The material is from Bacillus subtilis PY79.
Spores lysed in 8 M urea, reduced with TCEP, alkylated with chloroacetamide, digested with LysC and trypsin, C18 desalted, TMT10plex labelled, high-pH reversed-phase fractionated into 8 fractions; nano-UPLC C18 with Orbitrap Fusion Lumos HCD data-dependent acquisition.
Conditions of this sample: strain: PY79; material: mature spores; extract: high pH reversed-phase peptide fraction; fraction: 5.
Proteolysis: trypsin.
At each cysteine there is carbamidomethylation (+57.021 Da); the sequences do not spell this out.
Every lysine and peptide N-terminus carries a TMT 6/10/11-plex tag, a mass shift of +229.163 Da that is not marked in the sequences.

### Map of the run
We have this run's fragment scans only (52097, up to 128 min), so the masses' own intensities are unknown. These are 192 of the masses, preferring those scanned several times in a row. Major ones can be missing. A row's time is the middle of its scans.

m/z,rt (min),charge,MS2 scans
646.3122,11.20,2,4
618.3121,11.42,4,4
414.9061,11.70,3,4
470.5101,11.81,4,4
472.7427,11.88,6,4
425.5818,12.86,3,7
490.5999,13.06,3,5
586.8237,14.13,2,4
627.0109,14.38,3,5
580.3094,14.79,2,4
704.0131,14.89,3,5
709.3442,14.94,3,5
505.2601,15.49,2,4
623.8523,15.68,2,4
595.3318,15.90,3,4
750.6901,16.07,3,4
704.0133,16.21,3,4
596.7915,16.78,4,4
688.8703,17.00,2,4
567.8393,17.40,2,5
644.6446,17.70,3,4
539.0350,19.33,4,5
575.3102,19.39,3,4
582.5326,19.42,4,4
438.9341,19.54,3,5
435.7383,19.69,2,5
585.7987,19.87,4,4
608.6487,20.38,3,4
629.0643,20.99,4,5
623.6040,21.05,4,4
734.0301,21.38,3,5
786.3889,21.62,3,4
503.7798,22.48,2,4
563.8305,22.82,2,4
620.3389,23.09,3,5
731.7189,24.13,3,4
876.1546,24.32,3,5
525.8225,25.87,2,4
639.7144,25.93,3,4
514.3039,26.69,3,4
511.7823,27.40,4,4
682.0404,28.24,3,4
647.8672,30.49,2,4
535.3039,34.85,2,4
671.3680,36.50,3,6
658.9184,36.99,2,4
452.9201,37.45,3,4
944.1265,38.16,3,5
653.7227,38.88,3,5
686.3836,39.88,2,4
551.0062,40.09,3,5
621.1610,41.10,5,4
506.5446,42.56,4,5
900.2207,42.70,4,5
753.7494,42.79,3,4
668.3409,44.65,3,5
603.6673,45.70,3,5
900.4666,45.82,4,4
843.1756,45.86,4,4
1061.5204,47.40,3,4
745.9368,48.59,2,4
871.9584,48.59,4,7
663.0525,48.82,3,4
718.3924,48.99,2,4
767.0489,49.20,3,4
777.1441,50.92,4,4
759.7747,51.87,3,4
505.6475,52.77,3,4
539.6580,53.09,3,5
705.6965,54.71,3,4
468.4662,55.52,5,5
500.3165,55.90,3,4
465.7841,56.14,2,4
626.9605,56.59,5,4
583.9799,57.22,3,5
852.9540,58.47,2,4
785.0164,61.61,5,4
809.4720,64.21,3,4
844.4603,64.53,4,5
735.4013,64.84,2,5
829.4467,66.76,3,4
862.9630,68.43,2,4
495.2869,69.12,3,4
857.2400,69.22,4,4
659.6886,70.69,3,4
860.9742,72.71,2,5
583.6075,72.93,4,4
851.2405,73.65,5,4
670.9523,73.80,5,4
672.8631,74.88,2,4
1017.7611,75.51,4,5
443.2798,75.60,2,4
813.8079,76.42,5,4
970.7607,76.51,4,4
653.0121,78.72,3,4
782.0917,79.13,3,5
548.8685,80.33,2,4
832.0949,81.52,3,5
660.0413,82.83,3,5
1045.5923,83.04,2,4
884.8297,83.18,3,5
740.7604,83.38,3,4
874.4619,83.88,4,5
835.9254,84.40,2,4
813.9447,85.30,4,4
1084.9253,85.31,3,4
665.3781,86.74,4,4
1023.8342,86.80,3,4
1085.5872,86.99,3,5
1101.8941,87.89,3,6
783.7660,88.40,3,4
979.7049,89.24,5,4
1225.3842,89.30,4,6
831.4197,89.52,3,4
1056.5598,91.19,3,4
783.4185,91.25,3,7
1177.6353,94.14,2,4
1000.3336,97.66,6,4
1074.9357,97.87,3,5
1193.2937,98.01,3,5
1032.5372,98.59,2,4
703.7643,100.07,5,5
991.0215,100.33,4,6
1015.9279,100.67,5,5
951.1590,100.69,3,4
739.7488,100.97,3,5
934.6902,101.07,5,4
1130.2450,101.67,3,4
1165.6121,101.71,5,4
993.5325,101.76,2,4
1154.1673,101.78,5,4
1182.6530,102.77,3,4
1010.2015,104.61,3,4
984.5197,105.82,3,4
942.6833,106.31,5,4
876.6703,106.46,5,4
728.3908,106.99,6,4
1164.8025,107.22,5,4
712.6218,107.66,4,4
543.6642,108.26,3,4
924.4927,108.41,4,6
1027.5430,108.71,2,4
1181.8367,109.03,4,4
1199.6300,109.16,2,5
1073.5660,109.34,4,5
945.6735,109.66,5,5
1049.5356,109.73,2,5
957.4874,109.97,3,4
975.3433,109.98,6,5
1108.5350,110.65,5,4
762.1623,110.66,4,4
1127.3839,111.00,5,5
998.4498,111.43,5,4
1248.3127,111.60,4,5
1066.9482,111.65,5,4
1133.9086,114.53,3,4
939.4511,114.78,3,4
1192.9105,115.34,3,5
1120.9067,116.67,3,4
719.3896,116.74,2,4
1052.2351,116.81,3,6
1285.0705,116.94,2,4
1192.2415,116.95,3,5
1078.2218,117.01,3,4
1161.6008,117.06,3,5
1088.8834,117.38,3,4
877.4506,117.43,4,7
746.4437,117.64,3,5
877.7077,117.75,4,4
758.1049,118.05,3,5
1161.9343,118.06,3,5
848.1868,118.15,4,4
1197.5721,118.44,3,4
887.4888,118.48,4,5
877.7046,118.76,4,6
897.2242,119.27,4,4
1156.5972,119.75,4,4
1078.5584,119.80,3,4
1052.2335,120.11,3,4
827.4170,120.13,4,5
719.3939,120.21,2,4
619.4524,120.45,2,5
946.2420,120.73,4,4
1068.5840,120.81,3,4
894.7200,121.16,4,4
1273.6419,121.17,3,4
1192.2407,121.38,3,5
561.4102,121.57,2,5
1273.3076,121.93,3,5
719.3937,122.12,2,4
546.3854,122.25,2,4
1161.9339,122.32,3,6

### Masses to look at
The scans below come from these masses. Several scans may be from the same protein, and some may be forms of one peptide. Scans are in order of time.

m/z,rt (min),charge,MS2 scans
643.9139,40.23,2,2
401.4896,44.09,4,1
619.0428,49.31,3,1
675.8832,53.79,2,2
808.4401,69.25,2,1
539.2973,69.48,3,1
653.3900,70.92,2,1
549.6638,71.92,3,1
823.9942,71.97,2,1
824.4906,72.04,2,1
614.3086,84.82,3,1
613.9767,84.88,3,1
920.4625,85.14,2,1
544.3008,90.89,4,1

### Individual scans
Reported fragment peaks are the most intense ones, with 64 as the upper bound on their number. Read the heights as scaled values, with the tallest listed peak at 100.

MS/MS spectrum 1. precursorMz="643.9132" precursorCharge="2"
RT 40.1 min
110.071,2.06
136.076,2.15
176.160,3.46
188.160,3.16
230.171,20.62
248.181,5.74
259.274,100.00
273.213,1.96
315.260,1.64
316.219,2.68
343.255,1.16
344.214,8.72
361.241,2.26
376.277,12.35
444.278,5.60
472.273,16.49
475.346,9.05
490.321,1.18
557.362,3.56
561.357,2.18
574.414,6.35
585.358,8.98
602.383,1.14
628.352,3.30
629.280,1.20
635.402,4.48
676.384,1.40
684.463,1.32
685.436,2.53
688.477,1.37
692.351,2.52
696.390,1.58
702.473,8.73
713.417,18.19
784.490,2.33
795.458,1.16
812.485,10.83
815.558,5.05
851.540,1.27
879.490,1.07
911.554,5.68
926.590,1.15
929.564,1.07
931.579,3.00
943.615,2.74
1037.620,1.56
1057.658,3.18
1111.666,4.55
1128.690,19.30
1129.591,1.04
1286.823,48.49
Candidates:
* NQIQVVK (confident, 99%)
Protein: Dihydrolipoyl dehydrogenase (acoL, O34324)
Peak labels: y1 = 376.28; y2 = 475.35; y3 = 574.41; y4 = 702.47; y5 = 815.56; y6 = 943.62; b1 = 344.21; b2 = 472.27; b3 = 585.36; b4 = 713.42; b5 = 812.49; b6 = 911.55; y4-H2O = 684.46; y6-NH3 = 926.59; b4-NH3 = 696.39; b5-NH3 = 795.46; a1 = 316.22; a2 = 444.28; a3 = 557.36; a5 = 784.49; precursor-NH3^2 = 635.40; precursor = 1286.82; intact tag = 230.17

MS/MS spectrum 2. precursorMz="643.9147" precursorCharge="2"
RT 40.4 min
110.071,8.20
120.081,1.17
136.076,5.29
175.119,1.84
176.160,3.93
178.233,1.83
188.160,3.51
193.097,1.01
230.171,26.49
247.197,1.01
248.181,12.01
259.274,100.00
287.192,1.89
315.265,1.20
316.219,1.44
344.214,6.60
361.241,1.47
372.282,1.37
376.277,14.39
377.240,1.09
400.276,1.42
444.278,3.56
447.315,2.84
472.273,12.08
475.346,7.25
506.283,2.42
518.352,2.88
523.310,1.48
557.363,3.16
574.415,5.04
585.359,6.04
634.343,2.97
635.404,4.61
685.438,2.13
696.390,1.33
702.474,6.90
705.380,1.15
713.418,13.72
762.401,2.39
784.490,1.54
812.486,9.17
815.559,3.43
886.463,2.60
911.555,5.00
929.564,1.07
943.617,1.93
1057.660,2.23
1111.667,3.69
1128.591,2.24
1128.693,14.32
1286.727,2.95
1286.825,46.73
The same precursor as scan 1 and at about the same time. Shared peaks include scan 1's b5, b6, y1, y2, y3, y4, y5 and y6.
Candidates:
* NQIQVVK (confident, 99%)
Protein: Dihydrolipoyl dehydrogenase (acoL, O34324)
Peak labels: y1 = 376.28; y2 = 475.35; y3 = 574.42; y4 = 702.47; y5 = 815.56; y6 = 943.62; b1 = 344.21; b2 = 472.27; b3 = 585.36; b4 = 713.42; b5 = 812.49; b6 = 911.56; b4-NH3 = 696.39; a1 = 316.22; a2 = 444.28; a3 = 557.36; a5 = 784.49; precursor-NH3^2 = 635.40; precursor = 1286.83; intact tag = 230.17

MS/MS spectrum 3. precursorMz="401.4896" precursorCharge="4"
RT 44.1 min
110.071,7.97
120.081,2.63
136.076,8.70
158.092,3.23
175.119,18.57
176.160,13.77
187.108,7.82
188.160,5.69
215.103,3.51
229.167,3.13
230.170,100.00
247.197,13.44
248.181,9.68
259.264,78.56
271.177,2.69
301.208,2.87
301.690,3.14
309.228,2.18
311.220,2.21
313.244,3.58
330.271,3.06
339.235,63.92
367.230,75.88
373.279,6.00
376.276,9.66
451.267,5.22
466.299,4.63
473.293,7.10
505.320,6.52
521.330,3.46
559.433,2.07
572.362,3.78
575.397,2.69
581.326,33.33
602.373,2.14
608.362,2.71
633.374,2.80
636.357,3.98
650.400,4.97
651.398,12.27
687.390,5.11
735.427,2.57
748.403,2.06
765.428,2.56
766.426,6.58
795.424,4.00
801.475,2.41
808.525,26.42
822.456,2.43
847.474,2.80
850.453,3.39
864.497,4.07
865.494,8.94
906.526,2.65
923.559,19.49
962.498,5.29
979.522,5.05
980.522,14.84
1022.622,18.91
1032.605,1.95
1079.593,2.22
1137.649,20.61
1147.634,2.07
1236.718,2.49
Candidates:
* HVDVDKYLR (confident, 99%)
Protein: Inner spore coat protein H (cotH, Q45535)
Peak labels: y1 = 175.12; y3 = 451.27; y4 = 808.53; y5 = 923.56; y6 = 1022.62; y7 = 1137.65; y8 = 1236.72; b1 = 367.23; b2 = 466.30; b3 = 581.33; b5 = 795.42; y1-NH3 = 158.09; y2-NH3 = 271.18; y5-NH3 = 906.53; a1 = 339.24; internal-VD-CO = 187.11; internal-VD = 215.10; internal-DK = 473.29; internal-KY = 521.33; internal-VDK = 572.36; internal-DKY = 636.36; internal-DVDK = 687.39; internal-VDKY = 735.43; immonium H = 110.07; immonium Y = 136.08; intact tag = 230.17

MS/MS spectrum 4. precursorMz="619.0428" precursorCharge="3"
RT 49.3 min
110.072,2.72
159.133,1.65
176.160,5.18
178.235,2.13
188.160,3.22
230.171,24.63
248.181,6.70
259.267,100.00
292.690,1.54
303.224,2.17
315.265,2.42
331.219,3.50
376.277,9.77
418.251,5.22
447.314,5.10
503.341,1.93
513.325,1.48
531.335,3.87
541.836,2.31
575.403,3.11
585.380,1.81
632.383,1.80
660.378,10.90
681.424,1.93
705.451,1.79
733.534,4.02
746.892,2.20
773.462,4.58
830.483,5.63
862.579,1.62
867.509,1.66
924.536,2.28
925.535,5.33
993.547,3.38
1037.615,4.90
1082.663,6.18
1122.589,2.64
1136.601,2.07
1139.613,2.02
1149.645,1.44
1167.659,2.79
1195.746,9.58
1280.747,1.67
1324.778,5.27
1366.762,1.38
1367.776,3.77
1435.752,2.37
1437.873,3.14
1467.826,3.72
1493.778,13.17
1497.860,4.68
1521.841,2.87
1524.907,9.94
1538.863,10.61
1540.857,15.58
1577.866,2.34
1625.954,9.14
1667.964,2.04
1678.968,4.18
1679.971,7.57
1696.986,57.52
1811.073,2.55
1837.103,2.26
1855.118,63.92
Candidates:
* TSLELGYEKK (confident, 99%)
Protein: Inner spore coat protein H (cotH, Q45535)
Peak labels: y1 = 376.28; y2 = 733.53; y3 = 862.58; y4^2 = 513.33; y5 = 1082.66; y5^2 = 541.84; y6 = 1195.75; y7 = 1324.78; y8 = 1437.87; y9 = 1524.91; b1 = 331.22; b2 = 418.25; b3 = 531.34; b4 = 660.38; b5 = 773.46; b6 = 830.48; b7 = 993.55; b8 = 1122.59; a1 = 303.22; a3 = 503.34; a4 = 632.38; precursor = 1855.12; intact tag = 230.17

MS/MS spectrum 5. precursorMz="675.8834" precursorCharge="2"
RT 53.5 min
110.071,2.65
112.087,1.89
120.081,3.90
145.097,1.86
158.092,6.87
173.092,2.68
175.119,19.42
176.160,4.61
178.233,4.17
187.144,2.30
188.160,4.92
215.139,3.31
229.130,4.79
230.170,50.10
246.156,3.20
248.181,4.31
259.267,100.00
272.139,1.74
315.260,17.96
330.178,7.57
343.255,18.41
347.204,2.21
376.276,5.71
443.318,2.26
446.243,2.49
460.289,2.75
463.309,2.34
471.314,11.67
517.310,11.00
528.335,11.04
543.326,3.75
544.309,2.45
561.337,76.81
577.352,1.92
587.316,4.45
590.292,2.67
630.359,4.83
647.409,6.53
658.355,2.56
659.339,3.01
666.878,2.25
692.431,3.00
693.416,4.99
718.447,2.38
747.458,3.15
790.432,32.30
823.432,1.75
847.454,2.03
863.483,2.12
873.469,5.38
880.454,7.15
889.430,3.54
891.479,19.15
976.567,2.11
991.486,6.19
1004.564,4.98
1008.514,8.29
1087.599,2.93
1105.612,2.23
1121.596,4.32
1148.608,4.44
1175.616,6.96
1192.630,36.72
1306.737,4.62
Candidates:
* IQGFN(deam)TLTAR (confident, 99%)
Protein: Inner spore coat protein H (cotH, Q45535)
Peak labels: y1 = 175.12; y2 = 246.16; y3 = 347.20; y4 = 460.29; y5 = 561.34; y7 = 823.43; y8 = 880.45; y9 = 1008.51; b1 = 343.26; b2 = 471.31; b3 = 528.34; b5 = 790.43; b6 = 891.48; b7 = 1004.56; b8 = 1105.61; y1-NH3 = 158.09; y2-NH3 = 229.13; y3-NH3 = 330.18; y5-H2O = 543.33; y5-NH3 = 544.31; y6-H2O = 658.36; y6-NH3 = 659.34; y9-NH3 = 991.49; b6-H2O = 873.47; b8-H2O = 1087.60; a1 = 315.26; a2 = 443.32; a6 = 863.48; a7 = 976.57; precursor-H2O^2 = 666.88; internal-TA-CO = 145.10; internal-TA = 173.09; internal-TL-CO = 187.14; internal-TL = 215.14; immonium R-NH3 = 112.09; immonium F = 120.08; intact tag = 230.17

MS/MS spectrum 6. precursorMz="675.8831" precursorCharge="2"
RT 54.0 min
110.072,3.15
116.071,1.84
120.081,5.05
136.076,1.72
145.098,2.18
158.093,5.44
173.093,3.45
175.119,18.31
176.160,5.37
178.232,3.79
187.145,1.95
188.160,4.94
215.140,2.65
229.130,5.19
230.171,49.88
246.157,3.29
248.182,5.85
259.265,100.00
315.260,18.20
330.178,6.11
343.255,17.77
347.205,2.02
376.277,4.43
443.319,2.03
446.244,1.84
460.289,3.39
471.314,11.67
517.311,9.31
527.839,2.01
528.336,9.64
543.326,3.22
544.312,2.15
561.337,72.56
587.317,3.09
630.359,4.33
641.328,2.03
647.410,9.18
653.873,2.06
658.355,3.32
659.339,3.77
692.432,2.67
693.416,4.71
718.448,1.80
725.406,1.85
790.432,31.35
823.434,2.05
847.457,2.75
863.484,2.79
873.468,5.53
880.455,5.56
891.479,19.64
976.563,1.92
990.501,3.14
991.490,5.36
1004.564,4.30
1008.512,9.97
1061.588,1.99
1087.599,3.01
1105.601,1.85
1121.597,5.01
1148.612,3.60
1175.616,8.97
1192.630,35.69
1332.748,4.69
The same precursor as scan 5. Recurring here: that scan's y1, y2, y3, y4, y5, y7, y8 and y9.
Candidates:
* IQGFN(deam)TLTAR (confident, 99%)
Protein: Inner spore coat protein H (cotH, Q45535)
Peak labels: y1 = 175.12; y2 = 246.16; y3 = 347.21; y4 = 460.29; y5 = 561.34; y7 = 823.43; y8 = 880.46; y9 = 1008.51; b1 = 343.26; b2 = 471.31; b3 = 528.34; b5 = 790.43; b6 = 891.48; b7 = 1004.56; y1-NH3 = 158.09; y2-NH3 = 229.13; y3-NH3 = 330.18; y5-H2O = 543.33; y5-NH3 = 544.31; y6-H2O = 658.36; y6-NH3 = 659.34; y9-H2O = 990.50; y9-NH3 = 991.49; b6-H2O = 873.47; b8-H2O = 1087.60; a1 = 315.26; a2 = 443.32; a6 = 863.48; a7 = 976.56; internal-TA-CO = 145.10; internal-TA = 173.09; internal-TL-CO = 187.15; internal-TL = 215.14; immonium F = 120.08; intact tag = 230.17

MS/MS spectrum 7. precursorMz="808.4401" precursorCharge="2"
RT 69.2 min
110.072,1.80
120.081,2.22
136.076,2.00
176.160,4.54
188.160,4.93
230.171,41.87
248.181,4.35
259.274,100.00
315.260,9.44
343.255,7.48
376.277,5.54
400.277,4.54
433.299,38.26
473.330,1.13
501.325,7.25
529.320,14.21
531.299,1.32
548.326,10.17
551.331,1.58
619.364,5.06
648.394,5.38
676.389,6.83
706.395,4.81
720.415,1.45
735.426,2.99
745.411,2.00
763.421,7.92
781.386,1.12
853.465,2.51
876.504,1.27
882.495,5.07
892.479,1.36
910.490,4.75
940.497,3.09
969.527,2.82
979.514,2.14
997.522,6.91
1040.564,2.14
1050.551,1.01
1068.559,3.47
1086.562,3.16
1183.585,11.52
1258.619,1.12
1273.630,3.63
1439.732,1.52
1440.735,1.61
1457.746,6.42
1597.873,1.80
Candidates:
* IGEFSFSAN(deam)GK (confident, 99%)
Protein: Dihydrolipoyl dehydrogenase (acoL, O34324)
Peak labels: y1 = 376.28; y2 = 433.30; y3 = 548.33; y4 = 619.36; y5 = 706.40; y6 = 853.47; y7 = 940.50; y10 = 1273.63; b1 = 343.26; b2 = 400.28; b3 = 529.32; b4 = 676.39; b5 = 763.42; b6 = 910.49; b7 = 997.52; b8 = 1068.56; b9 = 1183.59; y3-NH3 = 531.30; b5-H2O = 745.41; b6-H2O = 892.48; b7-H2O = 979.51; b8-H2O = 1050.55; a1 = 315.26; a3 = 501.33; a4 = 648.39; a5 = 735.43; a6 = 882.50; a7 = 969.53; a8 = 1040.56; immonium F = 120.08; intact tag = 230.17

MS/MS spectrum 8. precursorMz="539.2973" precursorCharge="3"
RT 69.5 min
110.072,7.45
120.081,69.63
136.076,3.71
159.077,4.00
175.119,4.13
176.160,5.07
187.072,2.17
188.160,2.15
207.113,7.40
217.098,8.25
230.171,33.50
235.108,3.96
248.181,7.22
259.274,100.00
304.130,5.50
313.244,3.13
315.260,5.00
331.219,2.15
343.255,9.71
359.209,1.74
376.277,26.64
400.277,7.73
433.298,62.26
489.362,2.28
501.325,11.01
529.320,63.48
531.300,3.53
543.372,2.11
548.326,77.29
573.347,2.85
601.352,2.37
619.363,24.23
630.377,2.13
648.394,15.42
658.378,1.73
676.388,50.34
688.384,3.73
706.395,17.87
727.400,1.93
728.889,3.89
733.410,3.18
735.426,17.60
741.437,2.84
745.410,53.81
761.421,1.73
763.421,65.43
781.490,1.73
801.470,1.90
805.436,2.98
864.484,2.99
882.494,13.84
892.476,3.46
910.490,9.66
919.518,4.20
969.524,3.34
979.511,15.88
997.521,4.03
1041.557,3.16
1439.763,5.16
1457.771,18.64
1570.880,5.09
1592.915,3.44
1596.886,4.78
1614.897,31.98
The same neutral mass as scan 7, at another charge and at about the same time. Shared peaks include scan 7's b5, b6, b7, y1, y2, y3, y4 and y5.
Candidates:
* IGEFSFSAN(deam)GK (confident, 99%)
Protein: Dihydrolipoyl dehydrogenase (acoL, O34324)
Peak labels: y1 = 376.28; y2 = 433.30; y3 = 548.33; y4 = 619.36; y5 = 706.40; b1 = 343.26; b2 = 400.28; b3 = 529.32; b4 = 676.39; b5 = 763.42; b6 = 910.49; b7 = 997.52; y3-NH3 = 531.30; y4-H2O = 601.35; y5-H2O = 688.38; b4-H2O = 658.38; b5-H2O = 745.41; b6-H2O = 892.48; b7-H2O = 979.51; a1 = 315.26; a3 = 501.33; a4 = 648.39; a5 = 735.43; a6 = 882.49; a7 = 969.52; internal-SA = 159.08; internal-GE = 187.07; internal-FS-CO = 207.11; internal-FS-H2O = 217.10; internal-FS = 235.11; immonium F = 120.08; intact tag = 230.17

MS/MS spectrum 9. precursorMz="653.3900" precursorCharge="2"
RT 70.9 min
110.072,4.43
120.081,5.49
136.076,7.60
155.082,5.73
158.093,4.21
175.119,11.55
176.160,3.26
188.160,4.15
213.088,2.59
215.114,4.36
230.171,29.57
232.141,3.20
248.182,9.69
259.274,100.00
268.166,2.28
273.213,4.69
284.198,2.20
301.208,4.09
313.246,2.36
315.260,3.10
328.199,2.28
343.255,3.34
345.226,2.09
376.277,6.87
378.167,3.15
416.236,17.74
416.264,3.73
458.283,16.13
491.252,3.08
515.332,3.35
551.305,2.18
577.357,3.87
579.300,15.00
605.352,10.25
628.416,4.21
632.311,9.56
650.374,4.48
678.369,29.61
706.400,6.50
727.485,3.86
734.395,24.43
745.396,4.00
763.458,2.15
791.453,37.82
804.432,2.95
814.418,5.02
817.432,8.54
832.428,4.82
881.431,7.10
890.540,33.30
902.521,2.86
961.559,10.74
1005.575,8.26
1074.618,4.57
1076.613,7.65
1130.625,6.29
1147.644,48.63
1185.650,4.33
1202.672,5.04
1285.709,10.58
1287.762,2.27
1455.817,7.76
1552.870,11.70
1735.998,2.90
Candidates:
* ADYVLVAIGR (confident, 99%)
Protein: Dihydrolipoyl dehydrogenase (acoL, O34324)
Peak labels: y1 = 175.12; y2 = 232.14; y3 = 345.23; y4 = 416.26; y5 = 515.33; y6 = 628.42; y7 = 727.49; y9 = 1005.58; b1 = 301.21; b2 = 416.24; b3 = 579.30; b4 = 678.37; b5 = 791.45; b7 = 961.56; y1-NH3 = 158.09; y2-NH3 = 215.11; y3-NH3 = 328.20; a1 = 273.21; a3 = 551.31; a4 = 650.37; a5 = 763.46; internal-LVA = 284.20; internal-DYV = 378.17; internal-DYVL = 491.25; immonium Y = 136.08; intact tag = 230.17

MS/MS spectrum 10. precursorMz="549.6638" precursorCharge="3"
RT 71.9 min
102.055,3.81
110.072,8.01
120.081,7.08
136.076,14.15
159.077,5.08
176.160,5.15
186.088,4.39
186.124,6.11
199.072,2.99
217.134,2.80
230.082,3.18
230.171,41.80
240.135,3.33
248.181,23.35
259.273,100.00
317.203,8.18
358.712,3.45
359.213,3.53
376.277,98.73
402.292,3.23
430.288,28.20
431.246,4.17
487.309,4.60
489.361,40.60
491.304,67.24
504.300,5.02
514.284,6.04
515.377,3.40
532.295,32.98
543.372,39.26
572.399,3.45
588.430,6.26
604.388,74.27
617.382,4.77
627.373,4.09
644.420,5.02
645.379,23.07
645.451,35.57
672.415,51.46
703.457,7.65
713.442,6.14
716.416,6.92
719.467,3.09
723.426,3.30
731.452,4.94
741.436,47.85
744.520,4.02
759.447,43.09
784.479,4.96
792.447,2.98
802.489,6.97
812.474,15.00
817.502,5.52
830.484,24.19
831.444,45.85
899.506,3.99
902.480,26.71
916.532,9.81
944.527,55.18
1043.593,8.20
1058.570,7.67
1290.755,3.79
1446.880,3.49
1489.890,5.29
Candidates:
* SLLESANVLDK (confident, 99%)
Protein: Dihydrolipoyl dehydrogenase (acoL, O34324)
Peak labels: y1 = 376.28; y2 = 491.30; y3 = 604.39; y4 = 703.46; y5 = 817.50; b1 = 317.20; b2 = 430.29; b3 = 543.37; b4 = 672.42; b5 = 759.45; b6 = 830.48; b7 = 944.53; b8 = 1043.59; b5-H2O = 741.44; b6-H2O = 812.47; a2 = 402.29; a3 = 515.38; a4 = 644.42; a5 = 731.45; a6 = 802.49; a7 = 916.53; internal-SA = 159.08; internal-AN = 186.09; immonium E = 102.06; intact tag = 230.17

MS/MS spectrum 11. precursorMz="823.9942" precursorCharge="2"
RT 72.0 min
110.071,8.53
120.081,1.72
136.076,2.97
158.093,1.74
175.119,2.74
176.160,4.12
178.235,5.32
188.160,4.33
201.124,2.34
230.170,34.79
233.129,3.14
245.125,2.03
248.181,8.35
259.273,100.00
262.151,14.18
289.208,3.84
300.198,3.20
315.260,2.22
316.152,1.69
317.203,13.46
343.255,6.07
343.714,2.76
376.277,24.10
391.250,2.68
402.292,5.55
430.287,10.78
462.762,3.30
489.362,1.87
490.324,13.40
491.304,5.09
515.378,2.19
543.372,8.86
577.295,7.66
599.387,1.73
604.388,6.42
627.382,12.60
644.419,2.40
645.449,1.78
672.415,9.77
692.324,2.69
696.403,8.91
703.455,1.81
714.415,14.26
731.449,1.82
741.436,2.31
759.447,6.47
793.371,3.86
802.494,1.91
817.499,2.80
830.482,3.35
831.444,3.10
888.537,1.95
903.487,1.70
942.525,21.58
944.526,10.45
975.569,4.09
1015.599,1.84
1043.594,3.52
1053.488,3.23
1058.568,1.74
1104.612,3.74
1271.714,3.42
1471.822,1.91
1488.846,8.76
Same neutral mass as scan 10, in a different charge state and at about the same time. Recurring here: scan 10's b6, b7, b8, y1, y2, y3, y4 and y5.
Candidates:
* SLLESANVLDK (confident, 99%)
Protein: Dihydrolipoyl dehydrogenase (acoL, O34324)
Peak labels: y1 = 376.28; y2 = 491.30; y3 = 604.39; y4 = 703.46; y5 = 817.50; y6 = 888.54; y7 = 975.57; y8 = 1104.61; b1 = 317.20; b2 = 430.29; b3 = 543.37; b4 = 672.42; b5 = 759.45; b6 = 830.48; b7 = 944.53; b8 = 1043.59; b10 = 1271.71; b5-H2O = 741.44; a1 = 289.21; a2 = 402.29; a3 = 515.38; a4 = 644.42; a5 = 731.45; a6 = 802.49; a8 = 1015.60; intact tag = 230.17

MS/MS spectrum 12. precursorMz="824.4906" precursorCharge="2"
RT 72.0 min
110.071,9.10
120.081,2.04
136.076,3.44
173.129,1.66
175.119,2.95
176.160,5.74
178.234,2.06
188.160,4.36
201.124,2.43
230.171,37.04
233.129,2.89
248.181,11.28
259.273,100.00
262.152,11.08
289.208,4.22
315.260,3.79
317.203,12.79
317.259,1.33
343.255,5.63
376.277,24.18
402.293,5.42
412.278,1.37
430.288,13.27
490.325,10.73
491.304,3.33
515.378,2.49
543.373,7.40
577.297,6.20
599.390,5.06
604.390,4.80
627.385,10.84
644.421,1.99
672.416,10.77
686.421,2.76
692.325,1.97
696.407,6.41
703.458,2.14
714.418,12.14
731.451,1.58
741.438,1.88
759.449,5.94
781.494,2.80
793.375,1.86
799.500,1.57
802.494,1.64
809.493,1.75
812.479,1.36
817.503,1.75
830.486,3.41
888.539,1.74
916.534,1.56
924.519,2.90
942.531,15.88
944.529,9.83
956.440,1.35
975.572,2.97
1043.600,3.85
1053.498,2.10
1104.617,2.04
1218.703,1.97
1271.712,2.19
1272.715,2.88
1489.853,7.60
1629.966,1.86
Candidates:
* SLLESANVLDK isolated at M+1 (confident, 99%)
Protein: Dihydrolipoyl dehydrogenase (acoL, O34324)
Peak labels: y1 = 376.28; y2 = 491.30; y3 = 604.39; y4 = 703.46; y5 = 817.50; y6 = 888.54; y7 = 975.57; y8 = 1104.62; b1 = 317.20; b2 = 430.29; b3 = 543.37; b4 = 672.42; b5 = 759.45; b6 = 830.49; b7 = 944.53; b8 = 1043.60; b10 = 1271.71; b2-H2O = 412.28; b5-H2O = 741.44; b6-H2O = 812.48; a1 = 289.21; a2 = 402.29; a3 = 515.38; a4 = 644.42; a5 = 731.45; a6 = 802.49; a7 = 916.53; intact tag = 230.17; b10 iso1 = 1272.72

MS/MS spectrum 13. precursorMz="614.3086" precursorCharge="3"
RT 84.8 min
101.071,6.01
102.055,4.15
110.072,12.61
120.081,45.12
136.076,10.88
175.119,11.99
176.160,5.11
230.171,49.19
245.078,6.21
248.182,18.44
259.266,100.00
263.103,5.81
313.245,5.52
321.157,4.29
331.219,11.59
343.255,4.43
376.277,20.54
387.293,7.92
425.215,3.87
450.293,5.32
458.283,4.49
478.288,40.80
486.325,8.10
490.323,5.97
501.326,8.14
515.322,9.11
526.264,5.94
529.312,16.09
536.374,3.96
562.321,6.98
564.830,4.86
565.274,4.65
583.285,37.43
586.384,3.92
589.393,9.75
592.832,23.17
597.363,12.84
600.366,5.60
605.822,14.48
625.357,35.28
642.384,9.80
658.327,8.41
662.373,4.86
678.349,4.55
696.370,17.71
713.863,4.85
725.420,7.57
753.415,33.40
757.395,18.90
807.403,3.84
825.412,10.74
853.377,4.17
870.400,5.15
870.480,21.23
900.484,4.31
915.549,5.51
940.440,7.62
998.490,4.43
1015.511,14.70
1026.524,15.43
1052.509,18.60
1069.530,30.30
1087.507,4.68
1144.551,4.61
Candidates:
* TFFQFDELGTSYR isolated at M+1 (confident, 99%)
Protein: Guanine/hypoxanthine permease PbuG (pbuG, O34987)
Peak labels: y1 = 175.12; y3 = 425.22; y4 = 526.26; y5 = 583.29; y6 = 696.37; y7 = 825.41; y8 = 940.44; y9 = 1087.51; b1 = 331.22; b2 = 478.29; b3 = 625.36; b4 = 753.42; b5 = 900.48; b6 = 1015.51; b7 = 1144.55; y2-NH3 = 321.16; y5-H2O = 565.27; y7-H2O = 807.40; b6-NH3 = 998.49; a2 = 450.29; a3 = 597.36; a4 = 725.42; immonium Q = 101.07; immonium E = 102.06; immonium F = 120.08; immonium Y = 136.08; intact tag = 230.17

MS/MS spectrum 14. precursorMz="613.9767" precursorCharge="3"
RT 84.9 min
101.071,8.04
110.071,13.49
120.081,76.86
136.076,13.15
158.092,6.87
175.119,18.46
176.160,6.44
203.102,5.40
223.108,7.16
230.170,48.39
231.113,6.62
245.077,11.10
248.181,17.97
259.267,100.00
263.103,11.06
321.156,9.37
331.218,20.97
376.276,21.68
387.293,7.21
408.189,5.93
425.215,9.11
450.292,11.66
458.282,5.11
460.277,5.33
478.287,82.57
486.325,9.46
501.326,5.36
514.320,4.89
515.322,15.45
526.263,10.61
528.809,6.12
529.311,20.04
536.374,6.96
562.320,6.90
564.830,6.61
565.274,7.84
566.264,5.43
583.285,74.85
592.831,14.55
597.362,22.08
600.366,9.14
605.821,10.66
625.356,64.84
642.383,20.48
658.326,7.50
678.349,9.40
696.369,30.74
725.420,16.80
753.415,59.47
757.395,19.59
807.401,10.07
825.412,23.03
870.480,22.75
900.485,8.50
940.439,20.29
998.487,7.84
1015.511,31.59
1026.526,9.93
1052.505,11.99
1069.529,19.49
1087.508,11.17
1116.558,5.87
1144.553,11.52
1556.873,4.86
Candidates:
* TFFQFDELGTSYR (confident, 99%)
Protein: Guanine/hypoxanthine permease PbuG (pbuG, O34987)
Peak labels: y1 = 175.12; y3 = 425.22; y4 = 526.26; y5 = 583.29; y6 = 696.37; y7 = 825.41; y8 = 940.44; y9 = 1087.51; b1 = 331.22; b2 = 478.29; b3 = 625.36; b4 = 753.42; b5 = 900.49; b6 = 1015.51; b7 = 1144.55; y1-NH3 = 158.09; y2-NH3 = 321.16; y3-NH3 = 408.19; y5-H2O = 565.27; y5-NH3 = 566.26; y7-H2O = 807.40; b2-H2O = 460.28; b6-NH3 = 998.49; a2 = 450.29; a3 = 597.36; a4 = 725.42; a7 = 1116.56; internal-DE = 245.08; internal-FD = 263.10; immonium Q = 101.07; immonium F = 120.08; immonium Y = 136.08; intact tag = 230.17

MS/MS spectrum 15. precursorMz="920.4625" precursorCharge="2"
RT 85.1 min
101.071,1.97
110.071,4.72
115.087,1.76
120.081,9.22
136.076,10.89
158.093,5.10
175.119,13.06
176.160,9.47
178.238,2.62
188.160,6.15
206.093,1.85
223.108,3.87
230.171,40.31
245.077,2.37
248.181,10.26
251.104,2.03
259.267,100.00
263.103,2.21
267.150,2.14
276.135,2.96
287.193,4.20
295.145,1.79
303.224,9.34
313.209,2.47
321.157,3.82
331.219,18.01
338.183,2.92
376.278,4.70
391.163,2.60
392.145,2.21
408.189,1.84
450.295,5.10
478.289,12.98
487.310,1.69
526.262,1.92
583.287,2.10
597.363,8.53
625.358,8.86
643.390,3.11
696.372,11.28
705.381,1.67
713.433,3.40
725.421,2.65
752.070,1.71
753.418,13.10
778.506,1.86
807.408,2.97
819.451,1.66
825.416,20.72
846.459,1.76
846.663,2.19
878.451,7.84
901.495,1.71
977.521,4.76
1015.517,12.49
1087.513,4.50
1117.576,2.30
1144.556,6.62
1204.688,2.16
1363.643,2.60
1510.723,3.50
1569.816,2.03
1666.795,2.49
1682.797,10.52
Same neutral mass as scan 14, at another charge and at about the same time. Shared peaks include that scan's b6, b7, y1, y4, y5, y6, y7 and y9.
Candidates:
* TFFQFDELGTSYR (confident, 99%)
Protein: Guanine/hypoxanthine permease PbuG (pbuG, O34987)
Peak labels: y1 = 175.12; y2 = 338.18; y4 = 526.26; y5 = 583.29; y6 = 696.37; y7 = 825.42; y9 = 1087.51; b1 = 331.22; b2 = 478.29; b3 = 625.36; b4 = 753.42; b6 = 1015.52; b7 = 1144.56; y1-NH3 = 158.09; y2-NH3 = 321.16; y3-NH3 = 408.19; y7-H2O = 807.41; a1 = 303.22; a2 = 450.30; a3 = 597.36; a4 = 725.42; internal-SY-CO = 223.11; internal-DE = 245.08; internal-SY = 251.10; internal-FD = 263.10; internal-FF-CO = 267.15; internal-FQ = 276.14; internal-FF = 295.15; internal-QFD = 391.16; internal-FDE = 392.15; immonium Q = 101.07; immonium F = 120.08; immonium Y = 136.08; intact tag = 230.17

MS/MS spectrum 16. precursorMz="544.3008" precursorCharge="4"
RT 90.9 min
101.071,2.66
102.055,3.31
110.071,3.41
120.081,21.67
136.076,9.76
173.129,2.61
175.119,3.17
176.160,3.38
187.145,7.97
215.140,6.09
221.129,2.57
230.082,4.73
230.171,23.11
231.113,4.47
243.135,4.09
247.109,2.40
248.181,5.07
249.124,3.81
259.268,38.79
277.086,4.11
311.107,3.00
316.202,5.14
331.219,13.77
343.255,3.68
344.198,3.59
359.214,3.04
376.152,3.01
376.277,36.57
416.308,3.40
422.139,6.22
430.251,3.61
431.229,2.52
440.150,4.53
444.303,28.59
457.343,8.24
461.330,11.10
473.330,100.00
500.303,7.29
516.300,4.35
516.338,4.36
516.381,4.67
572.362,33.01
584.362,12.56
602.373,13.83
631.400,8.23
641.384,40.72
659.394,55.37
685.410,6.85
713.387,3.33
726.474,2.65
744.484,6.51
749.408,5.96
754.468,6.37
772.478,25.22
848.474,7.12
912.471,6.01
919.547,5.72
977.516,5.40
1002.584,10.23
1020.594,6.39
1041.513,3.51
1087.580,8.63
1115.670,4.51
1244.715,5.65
Candidates:
* TLQSLFTIEYM(ox)EPK (confident, 99%)
Protein: Inner spore coat protein H (cotH, Q45535)
Peak labels: y1 = 376.28; y2 = 473.33; y3 = 602.37; y4 = 749.41; y5 = 912.47; y6 = 1041.51; b1 = 331.22; b2 = 444.30; b3 = 572.36; b4 = 659.39; b5 = 772.48; b6 = 919.55; b7 = 1020.59; y3-H2O = 584.36; y4-CH4SO = 685.41; y5-CH4SO = 848.47; y6-CH4SO = 977.52; b4-H2O = 641.38; b5-H2O = 754.47; b7-H2O = 1002.58; b8-H2O = 1115.67; b9-H2O = 1244.72; a2 = 416.31; a4 = 631.40; a5 = 744.48; internal-TI-CO = 187.15; internal-TI = 215.14; internal-FT-CO = 221.13; internal-FT-H2O = 231.11; internal-IE = 243.14; internal-FT = 249.12; internal-M(ox)E = 277.09; internal-YM(ox) = 311.11; internal-EYM(ox)-H2O = 422.14; internal-EYM(ox) = 440.15; immonium Q = 101.07; immonium E = 102.06; immonium F = 120.08; immonium Y = 136.08; intact tag = 230.17

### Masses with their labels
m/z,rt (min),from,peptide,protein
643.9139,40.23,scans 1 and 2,NQIQVVK,acoL
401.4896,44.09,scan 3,HVDVDKYLR,cotH
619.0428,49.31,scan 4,TSLELGYEKK,cotH
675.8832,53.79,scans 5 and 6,IQGFN(deam)TLTAR,cotH
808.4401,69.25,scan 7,IGEFSFSAN(deam)GK,acoL
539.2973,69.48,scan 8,IGEFSFSAN(deam)GK,acoL
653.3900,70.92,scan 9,ADYVLVAIGR,acoL
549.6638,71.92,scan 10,SLLESANVLDK,acoL
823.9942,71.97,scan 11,SLLESANVLDK,acoL
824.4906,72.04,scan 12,SLLESANVLDK isolated at M+1,acoL
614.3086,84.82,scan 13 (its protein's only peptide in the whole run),TFFQFDELGTSYR isolated at M+1,pbuG (rests on one peptide)
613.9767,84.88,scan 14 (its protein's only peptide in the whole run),TFFQFDELGTSYR,pbuG (rests on one peptide)
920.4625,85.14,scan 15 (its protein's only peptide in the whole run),TFFQFDELGTSYR,pbuG (rests on one peptide)
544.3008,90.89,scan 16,TLQSLFTIEYM(ox)EPK,cotH

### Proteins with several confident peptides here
- Scans 1, 2, 7, 8, 9, 10, 11 and 12: 4 peptides of Dihydrolipoyl dehydrogenase (acoL, O34324). These scans cover residues 48-58, 103-109, 257-266 and 368-378 of its 458 residues.
- Scans 3, 4, 5, 6 and 16: 4 peptides of Inner spore coat protein H (cotH, Q45535). These scans cover residues 167-176, 208-216, 272-281 and 299-312 of its 362 residues.